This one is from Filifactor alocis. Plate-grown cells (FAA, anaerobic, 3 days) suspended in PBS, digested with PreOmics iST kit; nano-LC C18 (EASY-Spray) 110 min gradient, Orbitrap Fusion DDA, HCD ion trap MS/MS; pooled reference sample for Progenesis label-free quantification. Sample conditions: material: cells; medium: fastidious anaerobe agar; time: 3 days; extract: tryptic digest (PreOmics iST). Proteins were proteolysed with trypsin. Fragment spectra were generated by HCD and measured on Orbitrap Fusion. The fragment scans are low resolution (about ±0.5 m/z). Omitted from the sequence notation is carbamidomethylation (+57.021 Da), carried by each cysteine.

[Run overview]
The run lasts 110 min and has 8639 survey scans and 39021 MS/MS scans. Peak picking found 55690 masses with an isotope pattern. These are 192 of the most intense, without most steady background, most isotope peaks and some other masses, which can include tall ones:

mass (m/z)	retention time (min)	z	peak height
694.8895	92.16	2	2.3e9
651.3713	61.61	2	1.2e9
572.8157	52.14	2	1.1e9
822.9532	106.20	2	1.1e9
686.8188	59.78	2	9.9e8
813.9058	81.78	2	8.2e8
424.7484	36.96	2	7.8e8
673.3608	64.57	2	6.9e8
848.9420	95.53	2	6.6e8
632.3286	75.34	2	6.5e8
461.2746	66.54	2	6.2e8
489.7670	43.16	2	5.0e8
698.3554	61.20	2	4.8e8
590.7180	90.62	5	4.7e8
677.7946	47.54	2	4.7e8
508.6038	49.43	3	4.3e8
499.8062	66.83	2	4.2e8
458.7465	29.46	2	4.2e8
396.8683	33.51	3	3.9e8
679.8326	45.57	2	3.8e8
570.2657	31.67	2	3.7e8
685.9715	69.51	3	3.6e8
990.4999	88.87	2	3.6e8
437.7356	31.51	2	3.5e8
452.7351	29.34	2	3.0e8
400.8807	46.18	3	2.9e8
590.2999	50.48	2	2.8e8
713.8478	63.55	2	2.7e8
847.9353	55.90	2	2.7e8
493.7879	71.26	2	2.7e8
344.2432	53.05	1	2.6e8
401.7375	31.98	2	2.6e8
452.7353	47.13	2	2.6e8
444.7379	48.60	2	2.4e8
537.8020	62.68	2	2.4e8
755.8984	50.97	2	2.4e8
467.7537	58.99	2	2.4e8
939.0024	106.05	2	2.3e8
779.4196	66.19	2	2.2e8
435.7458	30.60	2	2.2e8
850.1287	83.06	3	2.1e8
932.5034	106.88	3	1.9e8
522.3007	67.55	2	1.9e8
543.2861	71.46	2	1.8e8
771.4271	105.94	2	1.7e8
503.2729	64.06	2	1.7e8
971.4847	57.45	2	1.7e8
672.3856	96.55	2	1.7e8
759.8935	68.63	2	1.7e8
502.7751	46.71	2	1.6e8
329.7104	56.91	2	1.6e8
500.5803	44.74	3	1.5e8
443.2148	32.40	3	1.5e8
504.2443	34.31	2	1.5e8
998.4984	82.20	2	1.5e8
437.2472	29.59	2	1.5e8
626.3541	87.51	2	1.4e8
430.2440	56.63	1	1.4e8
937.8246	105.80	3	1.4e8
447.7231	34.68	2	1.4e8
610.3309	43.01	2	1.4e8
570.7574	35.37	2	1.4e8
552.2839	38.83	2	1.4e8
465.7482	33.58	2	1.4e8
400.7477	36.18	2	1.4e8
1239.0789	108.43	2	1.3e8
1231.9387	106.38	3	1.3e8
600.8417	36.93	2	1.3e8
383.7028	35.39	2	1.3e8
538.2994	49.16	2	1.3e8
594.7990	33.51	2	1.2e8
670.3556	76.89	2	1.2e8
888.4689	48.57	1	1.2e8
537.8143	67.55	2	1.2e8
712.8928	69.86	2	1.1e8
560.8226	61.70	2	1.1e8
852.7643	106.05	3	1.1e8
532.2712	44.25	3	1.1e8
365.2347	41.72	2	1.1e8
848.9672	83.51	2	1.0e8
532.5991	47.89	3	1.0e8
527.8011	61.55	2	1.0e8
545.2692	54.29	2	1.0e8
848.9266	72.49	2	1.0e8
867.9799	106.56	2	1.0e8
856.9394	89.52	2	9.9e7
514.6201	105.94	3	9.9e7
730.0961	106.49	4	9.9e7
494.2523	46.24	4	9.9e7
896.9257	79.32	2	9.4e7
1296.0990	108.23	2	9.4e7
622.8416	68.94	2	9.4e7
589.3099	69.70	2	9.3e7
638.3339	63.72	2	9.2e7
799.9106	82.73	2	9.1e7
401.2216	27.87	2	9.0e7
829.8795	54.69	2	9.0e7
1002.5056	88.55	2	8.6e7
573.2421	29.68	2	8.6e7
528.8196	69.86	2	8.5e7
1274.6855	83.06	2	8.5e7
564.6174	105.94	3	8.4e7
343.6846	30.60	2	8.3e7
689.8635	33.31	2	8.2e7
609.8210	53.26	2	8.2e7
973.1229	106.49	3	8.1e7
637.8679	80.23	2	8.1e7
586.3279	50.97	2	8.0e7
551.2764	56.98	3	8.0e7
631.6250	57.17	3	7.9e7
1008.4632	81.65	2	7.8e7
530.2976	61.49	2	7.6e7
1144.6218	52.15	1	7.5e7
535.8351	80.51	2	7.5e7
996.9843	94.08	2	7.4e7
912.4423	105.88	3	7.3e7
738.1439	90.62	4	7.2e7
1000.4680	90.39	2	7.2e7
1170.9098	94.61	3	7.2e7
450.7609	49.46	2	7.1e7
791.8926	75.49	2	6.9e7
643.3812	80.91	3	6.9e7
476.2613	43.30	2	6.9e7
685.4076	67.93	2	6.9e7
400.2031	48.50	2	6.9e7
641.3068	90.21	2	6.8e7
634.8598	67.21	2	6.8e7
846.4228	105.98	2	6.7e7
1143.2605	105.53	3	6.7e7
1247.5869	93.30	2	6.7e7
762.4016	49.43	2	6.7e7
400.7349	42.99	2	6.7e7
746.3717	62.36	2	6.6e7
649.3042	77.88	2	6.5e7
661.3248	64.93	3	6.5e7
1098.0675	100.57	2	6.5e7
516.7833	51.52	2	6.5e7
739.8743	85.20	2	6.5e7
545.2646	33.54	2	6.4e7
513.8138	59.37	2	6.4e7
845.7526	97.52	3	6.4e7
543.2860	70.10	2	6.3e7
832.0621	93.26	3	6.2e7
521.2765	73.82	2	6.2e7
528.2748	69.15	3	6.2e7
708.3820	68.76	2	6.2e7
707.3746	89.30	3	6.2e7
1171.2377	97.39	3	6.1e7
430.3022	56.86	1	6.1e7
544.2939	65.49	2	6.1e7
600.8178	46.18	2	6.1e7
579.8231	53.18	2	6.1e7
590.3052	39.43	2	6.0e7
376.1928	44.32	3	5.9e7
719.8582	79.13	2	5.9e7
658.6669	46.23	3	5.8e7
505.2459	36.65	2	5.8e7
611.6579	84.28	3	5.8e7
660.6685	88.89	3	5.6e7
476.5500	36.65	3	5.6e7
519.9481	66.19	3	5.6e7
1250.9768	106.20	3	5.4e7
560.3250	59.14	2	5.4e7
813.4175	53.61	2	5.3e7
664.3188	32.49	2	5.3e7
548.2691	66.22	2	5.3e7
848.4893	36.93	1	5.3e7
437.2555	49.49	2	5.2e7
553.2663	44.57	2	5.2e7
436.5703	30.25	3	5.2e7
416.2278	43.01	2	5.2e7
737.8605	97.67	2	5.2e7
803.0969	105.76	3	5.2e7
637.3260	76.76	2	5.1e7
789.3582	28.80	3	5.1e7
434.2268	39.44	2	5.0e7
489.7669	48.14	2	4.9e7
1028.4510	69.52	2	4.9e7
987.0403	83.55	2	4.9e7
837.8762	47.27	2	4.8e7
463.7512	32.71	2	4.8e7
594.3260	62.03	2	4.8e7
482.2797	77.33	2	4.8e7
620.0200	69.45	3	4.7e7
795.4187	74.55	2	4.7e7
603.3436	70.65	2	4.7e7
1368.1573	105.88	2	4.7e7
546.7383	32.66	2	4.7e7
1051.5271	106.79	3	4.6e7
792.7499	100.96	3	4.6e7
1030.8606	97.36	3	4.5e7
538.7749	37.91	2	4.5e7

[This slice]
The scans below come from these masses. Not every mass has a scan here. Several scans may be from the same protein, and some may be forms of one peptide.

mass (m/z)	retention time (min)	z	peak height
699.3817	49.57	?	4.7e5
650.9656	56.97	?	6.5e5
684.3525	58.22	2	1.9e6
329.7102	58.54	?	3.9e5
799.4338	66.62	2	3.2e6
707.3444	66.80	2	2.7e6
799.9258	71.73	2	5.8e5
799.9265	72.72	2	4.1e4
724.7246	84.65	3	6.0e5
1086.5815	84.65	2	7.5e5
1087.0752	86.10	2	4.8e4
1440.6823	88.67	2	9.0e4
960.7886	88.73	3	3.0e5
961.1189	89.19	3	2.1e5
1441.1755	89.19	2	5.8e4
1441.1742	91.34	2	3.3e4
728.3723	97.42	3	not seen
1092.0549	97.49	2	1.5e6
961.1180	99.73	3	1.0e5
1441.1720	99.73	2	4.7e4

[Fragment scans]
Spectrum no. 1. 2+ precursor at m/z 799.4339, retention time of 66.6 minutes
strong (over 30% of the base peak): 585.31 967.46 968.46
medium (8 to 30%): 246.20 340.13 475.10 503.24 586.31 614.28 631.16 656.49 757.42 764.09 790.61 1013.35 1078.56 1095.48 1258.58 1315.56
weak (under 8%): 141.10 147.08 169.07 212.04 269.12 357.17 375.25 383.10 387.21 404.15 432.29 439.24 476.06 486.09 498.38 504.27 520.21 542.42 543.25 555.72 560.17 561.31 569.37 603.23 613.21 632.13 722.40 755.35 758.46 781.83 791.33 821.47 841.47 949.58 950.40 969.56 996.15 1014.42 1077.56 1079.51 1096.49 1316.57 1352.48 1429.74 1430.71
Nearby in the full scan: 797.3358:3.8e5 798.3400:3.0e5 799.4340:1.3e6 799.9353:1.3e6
Annotation: {"y1 +K": 147.08, "y2 +V": 246.20, "y3 +E": 375.25, "y5 +PI": 585.31, "y6 +A": 656.49, "y7 +T": 757.42, "y9 +PL": 967.46, "y10 +Q": 1095.48, "y11 +Y": 1258.58, "y12 +G": 1315.56, "y13 +N": 1429.74, "y14²⁺ +P": 764.09, "b2 +AP": 169.07, "b4 +NG": 340.13, "b5 +Y": 503.24, "b6 +Q": 631.16, "b8 +PL": 841.47, "b10 +TA": 1013.35, "b13 +PIE": 1352.48, "y3-H2O": 357.17, "y9-H2O": 949.58, "y10-H2O": 1077.56, "y10-NH3": 1078.56, "b5-NH3": 486.09, "b6-H2O": 613.21, "b6-NH3": 614.28, "a2": 141.10, "a5": 475.10, "a6": 603.23, "precursor-H2O²⁺": 790.61, "b5 M+1": 504.27, "y5 M+1": 586.31, "b6 M+1": 632.13, "y7 M+1": 758.46, "y9 M+1": 968.46, "b10 M+1": 1014.42, "y10-NH3 M+1": 1079.51, "y10 M+1": 1096.49, "y12 M+1": 1316.57, "y13 M+1": 1430.71}
Top hit: APNGYQPLTAPIEVK (confidence 99%)
Protein: LPXTG-motif cell wall anchor domain protein (HMPREF0389_01336, D6GT98)

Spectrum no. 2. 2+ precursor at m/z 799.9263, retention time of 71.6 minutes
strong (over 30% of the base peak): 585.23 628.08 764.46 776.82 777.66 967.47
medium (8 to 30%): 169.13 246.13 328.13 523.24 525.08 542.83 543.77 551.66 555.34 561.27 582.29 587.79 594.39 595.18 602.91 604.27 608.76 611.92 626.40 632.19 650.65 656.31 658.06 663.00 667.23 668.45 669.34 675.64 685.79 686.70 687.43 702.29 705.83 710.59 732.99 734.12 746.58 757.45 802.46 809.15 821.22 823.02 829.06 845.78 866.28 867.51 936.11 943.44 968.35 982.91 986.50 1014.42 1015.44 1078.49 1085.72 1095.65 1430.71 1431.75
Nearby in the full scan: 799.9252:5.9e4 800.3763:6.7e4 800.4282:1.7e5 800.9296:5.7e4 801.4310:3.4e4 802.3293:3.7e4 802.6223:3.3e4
Relative to scan 1, the neutral mass is about 0.98 Da heavier. Shared peaks include that scan's b2, y2, y5, y6, y7, y9, y10 and y14²⁺.
Annotation: {"y2 +VK": 246.13, "y5 +PIE": 585.23, "y6 +A": 656.31, "y7 +T": 757.45, "y9 +PL": 967.47, "y10 +Q": 1095.65, "y13 +N[Deamidated]GY": 1430.71, "y14²⁺ +P": 764.46, "b2 +AP": 169.13, "b6": 632.19, "b9 +PLT": 943.44, "b10 +A": 1014.42, "a6": 604.27, "y9 M+1": 968.35, "b10 M+1": 1015.44, "y13 M+1": 1431.75}
Top hit: APN[Deamidated]GYQPLTAPIEVK (confidence 98%)
Protein: LPXTG-motif cell wall anchor domain protein (HMPREF0389_01336, D6GT98)

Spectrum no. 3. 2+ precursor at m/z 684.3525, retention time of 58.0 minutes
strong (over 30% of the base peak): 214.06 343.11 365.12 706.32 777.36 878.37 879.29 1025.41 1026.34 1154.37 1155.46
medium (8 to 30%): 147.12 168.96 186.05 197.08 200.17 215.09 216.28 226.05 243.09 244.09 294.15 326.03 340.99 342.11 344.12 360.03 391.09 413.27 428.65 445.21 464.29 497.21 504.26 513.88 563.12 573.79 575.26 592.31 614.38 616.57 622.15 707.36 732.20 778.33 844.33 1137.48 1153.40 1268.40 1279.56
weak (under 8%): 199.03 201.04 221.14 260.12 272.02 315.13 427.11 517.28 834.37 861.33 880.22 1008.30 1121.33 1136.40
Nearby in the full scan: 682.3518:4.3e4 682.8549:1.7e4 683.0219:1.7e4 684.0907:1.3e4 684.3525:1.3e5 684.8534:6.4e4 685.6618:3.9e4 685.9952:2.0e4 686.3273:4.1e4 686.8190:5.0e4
Annotation: {"y1 +K": 147.12, "y2 +F": 294.15, "y3 +A": 365.12, "y4 +V": 464.29, "y5 +Q": 592.31, "y6 +N": 706.32, "y7 +A": 777.36, "y8 +T": 878.37, "y9 +F": 1025.41, "y10 +E": 1154.37, "b2 +VN": 214.06, "b3 +E": 343.11, "y5-NH3": 575.26, "y8-NH3": 861.33, "y9-H2O²⁺": 504.26, "y10-H2O": 1136.40, "y10-NH3": 1137.48, "b2-NH3": 197.08, "b3-NH3": 326.03, "a2": 186.05, "a3": 315.13, "y6 M+1": 707.36, "y7 M+1": 778.33, "y8 M+1": 879.29, "y9 M+1": 1026.34, "y10 M+1": 1155.46}
Top hit: VNEFTANQVAFK (confidence 99%)
Protein: LPXTG-motif cell wall anchor domain protein (HMPREF0389_01336, D6GT98)

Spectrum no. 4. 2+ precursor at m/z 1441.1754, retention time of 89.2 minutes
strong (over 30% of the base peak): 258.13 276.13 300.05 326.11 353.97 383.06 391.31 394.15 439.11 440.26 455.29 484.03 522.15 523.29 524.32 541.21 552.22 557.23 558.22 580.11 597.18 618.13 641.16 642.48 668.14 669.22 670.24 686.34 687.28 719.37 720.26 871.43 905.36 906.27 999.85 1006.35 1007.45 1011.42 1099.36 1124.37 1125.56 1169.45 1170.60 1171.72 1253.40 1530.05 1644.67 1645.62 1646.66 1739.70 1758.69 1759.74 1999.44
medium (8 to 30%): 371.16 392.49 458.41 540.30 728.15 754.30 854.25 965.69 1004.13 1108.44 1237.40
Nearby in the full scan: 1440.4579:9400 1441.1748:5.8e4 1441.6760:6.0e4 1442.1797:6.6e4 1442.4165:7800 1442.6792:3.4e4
Annotation: {"y2 +EK": 276.13, "y3 +D": 391.31, "y5 +NL": 618.13, "y6 +T": 719.37, "y7 +W": 905.36, "y8 +T": 1006.35, "y9 +Y": 1169.45, "y14": 1644.67, "b3 +NGQ": 300.05, "b5 +EE": 558.22, "b7 +GA": 686.34, "b10 +PVE": 1011.42, "b11 +L": 1124.37, "b12 +I": 1237.40, "b5-H2O": 540.30, "b5-NH3": 541.21, "b6-H2O": 597.18, "b7-H2O": 668.14, "a9": 854.25, "y3 M+1": 392.49, "b7 M+1": 687.28, "y7 M+1": 906.27, "y8 M+1": 1007.45, "y9 M+1": 1170.60, "y14 M+1": 1645.62}
Top hit: NGQEEGAPVELIN[Deamidated]GTTTYTWTNLDEK (confidence 98%)
Protein: LPXTG-motif cell wall anchor domain protein (HMPREF0389_01336, D6GT98)

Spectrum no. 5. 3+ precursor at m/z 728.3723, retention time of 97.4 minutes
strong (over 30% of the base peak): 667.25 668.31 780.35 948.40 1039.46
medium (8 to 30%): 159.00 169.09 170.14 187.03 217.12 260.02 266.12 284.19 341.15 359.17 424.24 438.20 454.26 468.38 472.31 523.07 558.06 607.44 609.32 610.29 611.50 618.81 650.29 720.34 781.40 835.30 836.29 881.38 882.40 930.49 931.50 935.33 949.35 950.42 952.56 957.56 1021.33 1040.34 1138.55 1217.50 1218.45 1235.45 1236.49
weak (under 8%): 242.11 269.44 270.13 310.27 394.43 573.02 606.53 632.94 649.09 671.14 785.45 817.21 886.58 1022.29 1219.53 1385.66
Annotation: {"y3 +NYK": 424.24, "y5 +GE": 610.29, "y6 +G": 667.25, "y7 +L": 780.35, "y8 +T": 881.38, "y9 +A": 952.56, "y10 +S": 1039.46, "y11 +V": 1138.55, "y12 +P": 1235.45, "y12²⁺": 618.81, "b3 +WTA": 359.17, "b4 +I": 472.31, "b6 +FT": 720.34, "b7 +D": 835.30, "b8 +L": 948.40, "b10²⁺ +PV": 573.02, "y6-NH3": 650.29, "y9-NH3": 935.33, "y12-H2O²⁺": 609.32, "b2-H2O": 270.13, "b3-H2O": 341.15, "b4-H2O": 454.26, "b7-H2O": 817.21, "b8-H2O": 930.49, "b11-H2O²⁺": 607.44, "b13-H2O": 1385.66, "a2": 260.02, "imm W": 159.00, "y6 M+1": 668.31, "y7 M+1": 781.40, "b7 M+1": 836.29, "b8 M+1": 949.35, "y10 M+1": 1040.34}
Top hit: WTAIFTDLPVSATLGGENYK (confidence 99%)
Protein: LPXTG-motif cell wall anchor domain protein (HMPREF0389_01336, D6GT98)

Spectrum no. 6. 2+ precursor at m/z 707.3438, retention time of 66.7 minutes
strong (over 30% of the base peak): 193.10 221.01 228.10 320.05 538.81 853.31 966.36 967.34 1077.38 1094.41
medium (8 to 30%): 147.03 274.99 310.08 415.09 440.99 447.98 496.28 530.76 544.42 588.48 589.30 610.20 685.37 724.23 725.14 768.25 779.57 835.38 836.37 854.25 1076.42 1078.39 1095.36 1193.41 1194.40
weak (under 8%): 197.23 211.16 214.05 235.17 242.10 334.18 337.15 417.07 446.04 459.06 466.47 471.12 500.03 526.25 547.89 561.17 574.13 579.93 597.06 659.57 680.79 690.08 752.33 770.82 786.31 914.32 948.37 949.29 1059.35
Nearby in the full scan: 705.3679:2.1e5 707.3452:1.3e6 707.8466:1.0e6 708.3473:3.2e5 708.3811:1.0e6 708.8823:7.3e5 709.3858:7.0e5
Annotation: {"y1 +K": 147.03, "y2 +Y": 310.08, "y3 +W": 496.28, "y4 +N": 610.20, "y5 +N": 724.23, "y6 +E": 853.31, "y7 +L": 966.36, "y8 +Q": 1094.41, "y8²⁺": 547.89, "y9 +V": 1193.41, "b2 +GY": 221.01, "b3 +V": 320.05, "b4 +Q": 447.98, "b5 +L": 561.17, "y6-H2O": 835.38, "y7-H2O": 948.37, "y7-NH3": 949.29, "y8-NH3": 1077.38, "y8-H2O²⁺": 538.81, "b7-H2O": 786.31, "a2": 193.10, "y8-H2O or a9": 1076.42, "y6 M+1": 854.25, "y7 M+1": 967.34, "y8-NH3 M+1": 1078.39, "y8 M+1": 1095.36, "y9 M+1": 1194.40}
Top hit: GYVQLENNWYK (confidence 99%)
Protein: LPXTG-motif cell wall anchor domain protein (HMPREF0389_01336, D6GT98)

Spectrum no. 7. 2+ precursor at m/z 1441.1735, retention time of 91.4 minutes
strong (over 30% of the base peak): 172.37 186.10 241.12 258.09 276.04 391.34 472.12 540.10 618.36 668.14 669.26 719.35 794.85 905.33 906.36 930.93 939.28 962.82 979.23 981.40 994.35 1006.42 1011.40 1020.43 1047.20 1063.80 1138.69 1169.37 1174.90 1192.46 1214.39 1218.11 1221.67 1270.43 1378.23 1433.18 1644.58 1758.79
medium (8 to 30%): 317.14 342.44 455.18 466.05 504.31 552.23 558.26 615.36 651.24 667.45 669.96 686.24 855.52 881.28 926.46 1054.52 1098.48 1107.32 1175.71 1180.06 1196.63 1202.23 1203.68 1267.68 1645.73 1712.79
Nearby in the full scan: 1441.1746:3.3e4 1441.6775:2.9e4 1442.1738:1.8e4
Same precursor as scan 4, but 2 min later. Shared peaks include scan 4's y2, y3, y5, y6, y7, y8, y9 and y14.
Annotation: {"y2 +EK": 276.04, "y3 +D": 391.34, "y4 +L": 504.31, "y5 +N": 618.36, "y6 +T": 719.35, "y7 +W": 905.33, "y8 +T": 1006.42, "y9 +Y": 1169.37, "y10 +T": 1270.43, "y14": 1644.58, "y19²⁺": 1098.48, "b5": 558.26, "b6 +G": 615.36, "b7 +A": 686.24, "b10 +PVE": 1011.40, "b17": 1712.79, "b5-H2O": 540.10, "b7-H2O": 668.14, "b10-NH3": 994.35, "b11-NH3": 1107.32, "b7-H2O M+1": 669.26, "y14 M+1": 1645.73}
Top hit: NGQEEGAPVELIN[Deamidated]GTTTYTWTNLDEK (confidence 90%)
Protein: LPXTG-motif cell wall anchor domain protein (HMPREF0389_01336, D6GT98)

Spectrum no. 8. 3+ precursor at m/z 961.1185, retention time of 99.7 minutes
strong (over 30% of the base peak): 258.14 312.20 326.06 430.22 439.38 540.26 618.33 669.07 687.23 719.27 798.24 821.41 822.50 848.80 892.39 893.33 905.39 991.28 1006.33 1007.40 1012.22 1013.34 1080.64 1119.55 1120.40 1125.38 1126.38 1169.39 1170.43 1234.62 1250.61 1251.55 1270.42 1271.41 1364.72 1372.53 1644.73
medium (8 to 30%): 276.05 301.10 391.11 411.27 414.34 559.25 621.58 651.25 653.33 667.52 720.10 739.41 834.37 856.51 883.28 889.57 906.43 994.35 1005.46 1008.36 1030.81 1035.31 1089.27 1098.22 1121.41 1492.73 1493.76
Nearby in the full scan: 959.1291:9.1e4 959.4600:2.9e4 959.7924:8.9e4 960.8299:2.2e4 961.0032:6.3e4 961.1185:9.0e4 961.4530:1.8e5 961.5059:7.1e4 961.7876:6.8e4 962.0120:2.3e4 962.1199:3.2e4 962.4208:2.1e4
The same neutral mass as scan 7, at another charge, but 8 min later. A modification may sit on another residue here, which would move the fragments between the two sites. Recurring here: scan 7's y3, y5, y6, y7, y8, y9, y10 and y19²⁺.
Annotation: {"y2 +EK": 276.05, "y3 +D": 391.11, "y5 +NL": 618.33, "y6 +T": 719.27, "y7 +W": 905.39, "y8 +T": 1006.33, "y9 +Y": 1169.39, "y10 +T": 1270.42, "y19²⁺": 1098.22, "b3 +N[Deamidated]GQ": 301.10, "b4 +E": 430.22, "b5 +E": 559.25, "b7 +GA": 687.23, "b9 +PV": 883.28, "b10 +E": 1012.22, "b11 +L": 1125.38, "b10-H2O": 994.35, "y19-H2O²⁺ or y19-NH3²⁺": 1089.27, "y6 M+1": 720.10, "y7 M+1": 906.43, "y8 M+1": 1007.40, "b10 M+1": 1013.34, "b11 M+1": 1126.38, "y9 M+1": 1170.43, "y10 M+1": 1271.41}
Top hit: N[Deamidated]GQEEGAPVELINGTTTYTWTNLDEK (confidence 95%)
Protein: LPXTG-motif cell wall anchor domain protein (HMPREF0389_01336, D6GT98)

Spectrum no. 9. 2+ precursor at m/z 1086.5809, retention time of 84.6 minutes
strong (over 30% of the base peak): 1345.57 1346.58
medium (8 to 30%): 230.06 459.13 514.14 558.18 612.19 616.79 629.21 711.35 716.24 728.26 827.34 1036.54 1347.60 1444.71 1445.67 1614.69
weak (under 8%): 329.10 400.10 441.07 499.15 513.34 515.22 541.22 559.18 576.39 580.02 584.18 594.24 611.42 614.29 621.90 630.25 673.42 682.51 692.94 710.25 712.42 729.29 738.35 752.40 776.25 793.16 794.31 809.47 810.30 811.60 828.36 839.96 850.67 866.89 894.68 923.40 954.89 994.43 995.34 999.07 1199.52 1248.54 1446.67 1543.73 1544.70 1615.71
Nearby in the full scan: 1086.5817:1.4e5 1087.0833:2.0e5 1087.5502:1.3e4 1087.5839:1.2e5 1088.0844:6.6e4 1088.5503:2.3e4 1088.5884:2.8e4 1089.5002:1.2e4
Annotation: {"y6": 752.40, "y10²⁺": 576.39, "y11 +P": 1248.54, "y12 +P": 1345.57, "y12²⁺": 673.42, "y13 +V": 1444.71, "y14 +V": 1543.73, "y15 +A": 1614.69, "b2 +ND": 230.06, "b4 +TQ": 459.13, "b5 +V": 558.18, "b6 +A": 629.21, "b7 +V": 728.26, "b8 +V": 827.34, "b4-H2O": 441.07, "b5-NH3": 541.22, "b6-NH3": 612.19, "b7-H2O": 710.25, "b7-NH3": 711.35, "b8-H2O": 809.47, "b8-NH3": 810.30, "b5 M+1": 559.18, "b6 M+1": 630.25, "b7-NH3 M+1": 712.42, "b7 M+1": 729.29, "b8 M+1": 828.36, "y12 M+1": 1346.58, "y13 M+1": 1445.67, "y15 M+1": 1615.71}
Top hit: NDTQVAVVPPVNSVTVELYK (confidence 90%)
Protein: LPXTG-motif cell wall anchor domain protein (HMPREF0389_01336, D6GT98)

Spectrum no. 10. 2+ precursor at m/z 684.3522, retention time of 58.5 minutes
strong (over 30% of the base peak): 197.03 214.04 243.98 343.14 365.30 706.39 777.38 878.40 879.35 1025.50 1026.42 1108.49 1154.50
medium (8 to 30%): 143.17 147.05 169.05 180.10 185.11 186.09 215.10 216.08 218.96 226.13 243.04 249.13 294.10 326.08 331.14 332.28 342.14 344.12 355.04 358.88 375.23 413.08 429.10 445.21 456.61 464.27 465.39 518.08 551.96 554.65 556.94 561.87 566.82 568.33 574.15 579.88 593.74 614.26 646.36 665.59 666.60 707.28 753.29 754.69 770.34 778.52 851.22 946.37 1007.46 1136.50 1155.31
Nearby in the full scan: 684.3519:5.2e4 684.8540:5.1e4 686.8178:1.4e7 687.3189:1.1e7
The same precursor as scan 3 and at about the same time. Recurring here: that scan's y2, y3, y4, y6, y7, y8, y9 and y10.
Annotation: {"y1 +K": 147.05, "y2 +F": 294.10, "y3 +A": 365.30, "y4 +V": 464.27, "y6 +NQ": 706.39, "y7 +A": 777.38, "y8 +T": 878.40, "y9 +F": 1025.50, "y10 +E": 1154.50, "b2 +VN": 214.04, "b3 +E": 343.14, "y9-H2O": 1007.46, "y10-H2O": 1136.50, "b2-NH3": 197.03, "b3-NH3": 326.08, "b5-NH3": 574.15, "a2": 186.09, "y6 M+1": 707.28, "y7 M+1": 778.52, "y8 M+1": 879.35, "y9 M+1": 1026.42, "y10 M+1": 1155.31}
Top hit: VNEFTANQVAFK (confidence 99%)
Protein: LPXTG-motif cell wall anchor domain protein (HMPREF0389_01336, D6GT98)

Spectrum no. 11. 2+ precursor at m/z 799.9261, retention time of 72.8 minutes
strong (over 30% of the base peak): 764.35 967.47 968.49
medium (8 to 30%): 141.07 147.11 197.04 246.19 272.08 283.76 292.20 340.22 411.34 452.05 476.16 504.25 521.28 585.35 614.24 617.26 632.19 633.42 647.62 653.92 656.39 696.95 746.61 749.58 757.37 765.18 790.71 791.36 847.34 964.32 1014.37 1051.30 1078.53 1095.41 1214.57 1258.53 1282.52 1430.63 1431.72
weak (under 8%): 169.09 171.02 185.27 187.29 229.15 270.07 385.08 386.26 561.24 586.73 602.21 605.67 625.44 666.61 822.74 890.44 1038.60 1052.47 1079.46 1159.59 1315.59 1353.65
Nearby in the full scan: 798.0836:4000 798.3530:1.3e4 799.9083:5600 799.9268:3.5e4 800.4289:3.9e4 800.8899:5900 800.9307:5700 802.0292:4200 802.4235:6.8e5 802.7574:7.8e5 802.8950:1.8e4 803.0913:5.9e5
The same precursor as scan 2. Recurring here: that scan's y2, y5, y6, y7, y9, y10, y13 and y14²⁺.
Annotation: {"y1 +K": 147.11, "y2 +V": 246.19, "y5 +PIE": 585.35, "y6 +A": 656.39, "y7 +T": 757.37, "y9 +PL": 967.47, "y10 +Q": 1095.41, "y11 +Y": 1258.53, "y12 +G": 1315.59, "y13 +N[Deamidated]": 1430.63, "y14²⁺ +P": 764.35, "b2 +AP": 169.09, "b5 +N[Deamidated]GY": 504.25, "b6 +Q": 632.19, "b10": 1014.37, "b13 +PIE": 1353.65, "y2-NH3": 229.15, "y10-NH3": 1078.53, "b6-H2O": 614.24, "a2": 141.07, "a5": 476.16, "precursor-H2O²⁺": 790.71, "y9 M+1": 968.49, "y10-NH3 M+1": 1079.46, "y13 M+1": 1431.72}
Top hit: APN[Deamidated]GYQPLTAPIEVK (confidence 98%)
Protein: LPXTG-motif cell wall anchor domain protein (HMPREF0389_01336, D6GT98)

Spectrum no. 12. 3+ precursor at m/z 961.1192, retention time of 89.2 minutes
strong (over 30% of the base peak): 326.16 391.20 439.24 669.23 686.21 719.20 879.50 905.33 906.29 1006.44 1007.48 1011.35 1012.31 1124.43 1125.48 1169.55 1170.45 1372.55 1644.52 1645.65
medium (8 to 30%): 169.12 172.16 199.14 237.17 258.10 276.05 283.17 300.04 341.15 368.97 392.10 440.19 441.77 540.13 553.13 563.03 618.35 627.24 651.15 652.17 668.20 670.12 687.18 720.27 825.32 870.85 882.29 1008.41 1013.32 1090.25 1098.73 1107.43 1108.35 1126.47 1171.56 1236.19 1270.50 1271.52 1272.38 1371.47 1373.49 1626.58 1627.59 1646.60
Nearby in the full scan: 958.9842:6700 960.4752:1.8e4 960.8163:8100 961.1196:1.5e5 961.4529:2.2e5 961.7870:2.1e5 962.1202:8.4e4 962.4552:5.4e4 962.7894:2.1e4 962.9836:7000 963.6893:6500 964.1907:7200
Same neutral mass as scan 4, in a different charge state and at about the same time. Shared peaks include scan 4's y2, y3, y5, y6, y7, y8, y9 and y14.
Annotation: {"y2 +EK": 276.05, "y3 +D": 391.20, "y5 +NL": 618.35, "y6 +T": 719.20, "y7 +W": 905.33, "y8 +T": 1006.44, "y9 +Y": 1169.55, "y10 +T": 1270.50, "y11 +T": 1371.47, "y14 +N[Deamidated]GT": 1644.52, "y15²⁺ +I": 879.50, "y19²⁺": 1098.73, "b3 +NGQ": 300.04, "b7": 686.21, "b9 +PV": 882.29, "b9²⁺": 441.77, "b10 +E": 1011.35, "b11 +L": 1124.43, "y2-H2O": 258.10, "b5-H2O": 540.13, "b11-NH3": 1107.43, "y15-NH3²⁺ or y15-H2O²⁺": 870.85, "y3 M+1": 392.10, "b7 M+1": 687.18, "y6 M+1": 720.27, "y7 M+1": 906.29, "y8 M+1": 1007.48, "b10 M+1": 1012.31, "b11 M+1": 1125.48, "y10 M+1": 1271.52, "y14 M+1": 1645.65}
Top hit: NGQEEGAPVELIN[Deamidated]GTTTYTWTNLDEK (confidence 90%)
Protein: LPXTG-motif cell wall anchor domain protein (HMPREF0389_01336, D6GT98)

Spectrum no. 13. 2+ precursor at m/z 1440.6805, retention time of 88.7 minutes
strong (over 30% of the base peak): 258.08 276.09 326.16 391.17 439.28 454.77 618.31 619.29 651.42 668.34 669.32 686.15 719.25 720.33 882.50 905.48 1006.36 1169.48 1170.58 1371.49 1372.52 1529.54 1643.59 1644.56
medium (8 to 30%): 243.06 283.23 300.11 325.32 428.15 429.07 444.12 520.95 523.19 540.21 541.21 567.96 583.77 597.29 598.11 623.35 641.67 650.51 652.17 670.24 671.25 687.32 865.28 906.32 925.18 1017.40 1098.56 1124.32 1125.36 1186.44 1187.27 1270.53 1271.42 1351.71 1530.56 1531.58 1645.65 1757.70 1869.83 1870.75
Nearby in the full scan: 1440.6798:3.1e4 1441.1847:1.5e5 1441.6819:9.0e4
Relative to scan 7, the neutral mass is about 0.99 Da lighter. Recurring here: that scan's y2, y3, y5, y6, y7, y8, y9 and y10.
Annotation: {"y2 +EK": 276.09, "y3 +D": 391.17, "y5 +NL": 618.31, "y6 +T": 719.25, "y7 +W": 905.48, "y8 +T": 1006.36, "y9 +Y": 1169.48, "y10 +T": 1270.53, "y11 +T": 1371.49, "y13 +GT": 1529.54, "y14 +N": 1643.59, "y16 +LI": 1869.83, "b3 +NGQ": 300.11, "b4 +E": 429.07, "b7 +EGA": 686.15, "b9 +PV": 882.50, "b11 +EL": 1124.32, "b13 +IN": 1351.71, "b5-H2O": 540.21, "b6-H2O": 597.29, "b9-NH3": 865.28, "b7 M+1": 687.32, "y7 M+1": 906.32, "y11 M+1": 1372.52, "y13 M+1": 1530.56, "y14 M+1": 1644.56, "y16 M+1": 1870.75}
Top hit: NGQEEGAPVELINGTTTYTWTNLDEK (confidence 99%)
Protein: LPXTG-motif cell wall anchor domain protein (HMPREF0389_01336, D6GT98)

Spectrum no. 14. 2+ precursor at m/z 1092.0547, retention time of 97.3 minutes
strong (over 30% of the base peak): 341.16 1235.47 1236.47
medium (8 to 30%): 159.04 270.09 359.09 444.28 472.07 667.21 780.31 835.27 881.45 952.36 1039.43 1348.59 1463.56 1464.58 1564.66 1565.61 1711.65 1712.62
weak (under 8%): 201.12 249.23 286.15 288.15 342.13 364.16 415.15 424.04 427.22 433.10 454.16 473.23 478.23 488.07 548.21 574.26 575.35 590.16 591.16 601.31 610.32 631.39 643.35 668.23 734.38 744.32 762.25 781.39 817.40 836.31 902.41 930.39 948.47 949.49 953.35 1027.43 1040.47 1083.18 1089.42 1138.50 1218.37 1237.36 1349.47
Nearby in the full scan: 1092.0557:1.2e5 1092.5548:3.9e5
Same neutral mass as scan 5, in a different charge state and at about the same time. The peaks in common include that scan's y5, y6, y7, y8, y9, y10, y11 and y12.
Annotation: {"y3 +NYK": 424.04, "y5 +GE": 610.32, "y6 +G": 667.21, "y7 +L": 780.31, "y8 +T": 881.45, "y9 +A": 952.36, "y10 +S": 1039.43, "y11 +V": 1138.50, "y12 +P": 1235.47, "y13 +L": 1348.59, "y14 +D": 1463.56, "y15 +T": 1564.66, "y16 +F": 1711.65, "b2 +WT": 288.15, "b3 +A": 359.09, "b4 +I": 472.07, "b7 +FTD": 835.27, "y7-H2O": 762.25, "b2-H2O": 270.09, "b3-H2O": 341.16, "b4-H2O": 454.16, "b5-H2O": 601.31, "b7-H2O": 817.40, "b8-H2O": 930.39, "b9-H2O": 1027.43, "a4": 444.28, "precursor-H2O²⁺": 1083.18, "b4 M+1": 473.23, "y6 M+1": 668.23, "y7 M+1": 781.39, "b7 M+1": 836.31, "y9 M+1": 953.35, "y10 M+1": 1040.47, "y12 M+1": 1236.47, "y13 M+1": 1349.47, "y14 M+1": 1464.58, "y15 M+1": 1565.61, "y16 M+1": 1712.62}
Top hit: WTAIFTDLPVSATLGGENYK (confidence 99%)
Protein: LPXTG-motif cell wall anchor domain protein (HMPREF0389_01336, D6GT98)

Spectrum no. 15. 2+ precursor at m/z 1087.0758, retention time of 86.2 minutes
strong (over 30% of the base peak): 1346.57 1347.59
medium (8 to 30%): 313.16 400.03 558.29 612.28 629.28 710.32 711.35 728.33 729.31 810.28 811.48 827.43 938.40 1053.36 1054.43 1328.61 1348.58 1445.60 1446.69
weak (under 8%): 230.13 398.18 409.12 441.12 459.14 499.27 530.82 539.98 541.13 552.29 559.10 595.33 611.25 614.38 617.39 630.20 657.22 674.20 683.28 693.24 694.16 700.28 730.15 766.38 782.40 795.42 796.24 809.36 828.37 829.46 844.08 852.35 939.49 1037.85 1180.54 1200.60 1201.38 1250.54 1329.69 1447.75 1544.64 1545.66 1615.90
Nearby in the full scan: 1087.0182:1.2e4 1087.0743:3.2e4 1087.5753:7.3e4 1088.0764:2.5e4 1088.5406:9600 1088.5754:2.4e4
Compared with scan 9, the neutral mass is about 0.99 Da heavier. The peaks in common include scan 9's b2, b4, b5, b6, b7 and b8.
Annotation: {"y4": 552.29, "y8": 938.40, "y9 +N[Deamidated]": 1053.36, "y12 +PPV": 1346.57, "y13 +V": 1445.60, "y15 +AV": 1615.90, "b2 +ND": 230.13, "b4 +TQ": 459.14, "b5 +V": 558.29, "b6 +A": 629.28, "b7 +V": 728.33, "b8 +V": 827.43, "y12-H2O": 1328.61, "b3-H2O": 313.16, "b4-H2O": 441.12, "b6-H2O": 611.25, "b6-NH3": 612.28, "b7-H2O": 710.32, "b7-NH3": 711.35, "b8-H2O": 809.36, "b8-NH3": 810.28, "a7": 700.28, "b5 M+1": 559.10, "b6 M+1": 630.20, "b7 M+1": 729.31, "b8 M+1": 828.37, "y8 M+1": 939.49, "y12 M+1": 1347.59, "y13 M+1": 1446.69}
Top hit: NDTQVAVVPPVN[Deamidated]SVTVELYK (confidence 80%)
Protein: LPXTG-motif cell wall anchor domain protein (HMPREF0389_01336, D6GT98), if the peptide is right

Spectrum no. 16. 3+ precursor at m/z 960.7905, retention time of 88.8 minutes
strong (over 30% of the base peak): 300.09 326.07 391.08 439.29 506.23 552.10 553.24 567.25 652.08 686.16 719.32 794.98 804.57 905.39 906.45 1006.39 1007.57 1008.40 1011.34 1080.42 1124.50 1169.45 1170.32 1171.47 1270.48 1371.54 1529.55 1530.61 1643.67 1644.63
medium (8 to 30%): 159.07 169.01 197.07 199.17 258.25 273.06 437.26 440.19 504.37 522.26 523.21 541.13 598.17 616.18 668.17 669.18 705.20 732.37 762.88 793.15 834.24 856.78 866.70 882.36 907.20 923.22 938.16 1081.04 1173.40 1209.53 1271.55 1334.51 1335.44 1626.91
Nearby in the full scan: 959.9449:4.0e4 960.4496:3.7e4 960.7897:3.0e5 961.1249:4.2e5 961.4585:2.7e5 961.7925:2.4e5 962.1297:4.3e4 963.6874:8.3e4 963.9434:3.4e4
Same neutral mass as scan 13, in a different charge state and at about the same time. Shared peaks include scan 13's y6, y7, y8, y9, y10, y11, y13 and y14.
Annotation: {"y3 +DEK": 391.08, "y6 +TNL": 719.32, "y7 +W": 905.39, "y8 +T": 1006.39, "y9 +Y": 1169.45, "y10 +T": 1270.48, "y11 +T": 1371.54, "y13 +GT": 1529.55, "y14 +N": 1643.67, "b3 +NGQ": 300.09, "b7": 686.16, "b9 +PV": 882.36, "b10 +E": 1011.34, "b11 +L": 1124.50, "b14²⁺ +ING": 705.20, "b17²⁺ +TTT": 856.78, "b18²⁺ +Y": 938.16, "b5-NH3": 541.13, "b6-NH3": 598.17, "b7-H2O": 668.17, "b7-NH3": 669.18, "b13-NH3": 1334.51, "a12": 1209.53, "imm W": 159.07, "y7 M+1": 906.45, "y8 M+1": 1007.57, "y9 M+1": 1170.32, "y10 M+1": 1271.55, "y13 M+1": 1530.61, "y14 M+1": 1644.63}
Top hit: NGQEEGAPVELINGTTTYTWTNLDEK (confidence 99%)
Protein: LPXTG-motif cell wall anchor domain protein (HMPREF0389_01336, D6GT98)

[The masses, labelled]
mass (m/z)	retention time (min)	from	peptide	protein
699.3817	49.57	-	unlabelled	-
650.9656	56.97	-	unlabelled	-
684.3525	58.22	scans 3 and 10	VNEFTANQVAFK	LPXTG-motif cell wall anchor domain protein (D6GT98)
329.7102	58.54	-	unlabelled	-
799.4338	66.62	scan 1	APNGYQPLTAPIEVK	LPXTG-motif cell wall anchor domain protein (D6GT98)
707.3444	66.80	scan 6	GYVQLENNWYK	LPXTG-motif cell wall anchor domain protein (D6GT98)
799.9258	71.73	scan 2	APN[Deamidated]GYQPLTAPIEVK	LPXTG-motif cell wall anchor domain protein (D6GT98)
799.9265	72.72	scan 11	APN[Deamidated]GYQPLTAPIEVK	LPXTG-motif cell wall anchor domain protein (D6GT98)
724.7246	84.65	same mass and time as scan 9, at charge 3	NDTQVAVVPPVNSVTVELYK	LPXTG-motif cell wall anchor domain protein (D6GT98)
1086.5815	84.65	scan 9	NDTQVAVVPPVNSVTVELYK	LPXTG-motif cell wall anchor domain protein (D6GT98)
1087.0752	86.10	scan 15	NDTQVAVVPPVN[Deamidated]SVTVELYK (uncertain)	LPXTG-motif cell wall anchor domain protein (D6GT98), if the peptide is right
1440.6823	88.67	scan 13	NGQEEGAPVELINGTTTYTWTNLDEK	LPXTG-motif cell wall anchor domain protein (D6GT98)
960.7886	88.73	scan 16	NGQEEGAPVELINGTTTYTWTNLDEK	LPXTG-motif cell wall anchor domain protein (D6GT98)
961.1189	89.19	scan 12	NGQEEGAPVELIN[Deamidated]GTTTYTWTNLDEK	LPXTG-motif cell wall anchor domain protein (D6GT98)
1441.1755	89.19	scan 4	NGQEEGAPVELIN[Deamidated]GTTTYTWTNLDEK	LPXTG-motif cell wall anchor domain protein (D6GT98)
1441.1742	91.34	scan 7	NGQEEGAPVELIN[Deamidated]GTTTYTWTNLDEK	LPXTG-motif cell wall anchor domain protein (D6GT98)
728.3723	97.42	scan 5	WTAIFTDLPVSATLGGENYK	LPXTG-motif cell wall anchor domain protein (D6GT98)
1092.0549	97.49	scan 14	WTAIFTDLPVSATLGGENYK	LPXTG-motif cell wall anchor domain protein (D6GT98)
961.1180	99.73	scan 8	N[Deamidated]GQEEGAPVELINGTTTYTWTNLDEK	LPXTG-motif cell wall anchor domain protein (D6GT98)
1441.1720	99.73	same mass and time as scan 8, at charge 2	N[Deamidated]GQEEGAPVELINGTTTYTWTNLDEK	LPXTG-motif cell wall anchor domain protein (D6GT98)

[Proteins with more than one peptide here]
- Scans 1, 2, 3, 4, 5, 6, 7, 8, 9, 10, 11, 12, 13, 14 and 16: 6 peptides of LPXTG-motif cell wall anchor domain protein (HMPREF0389_01336, D6GT98). These scans cover residues 398-424, 461-486, 505-515, 554-573 and 590-609 of its 774 residues. Scan 15 may belong here too.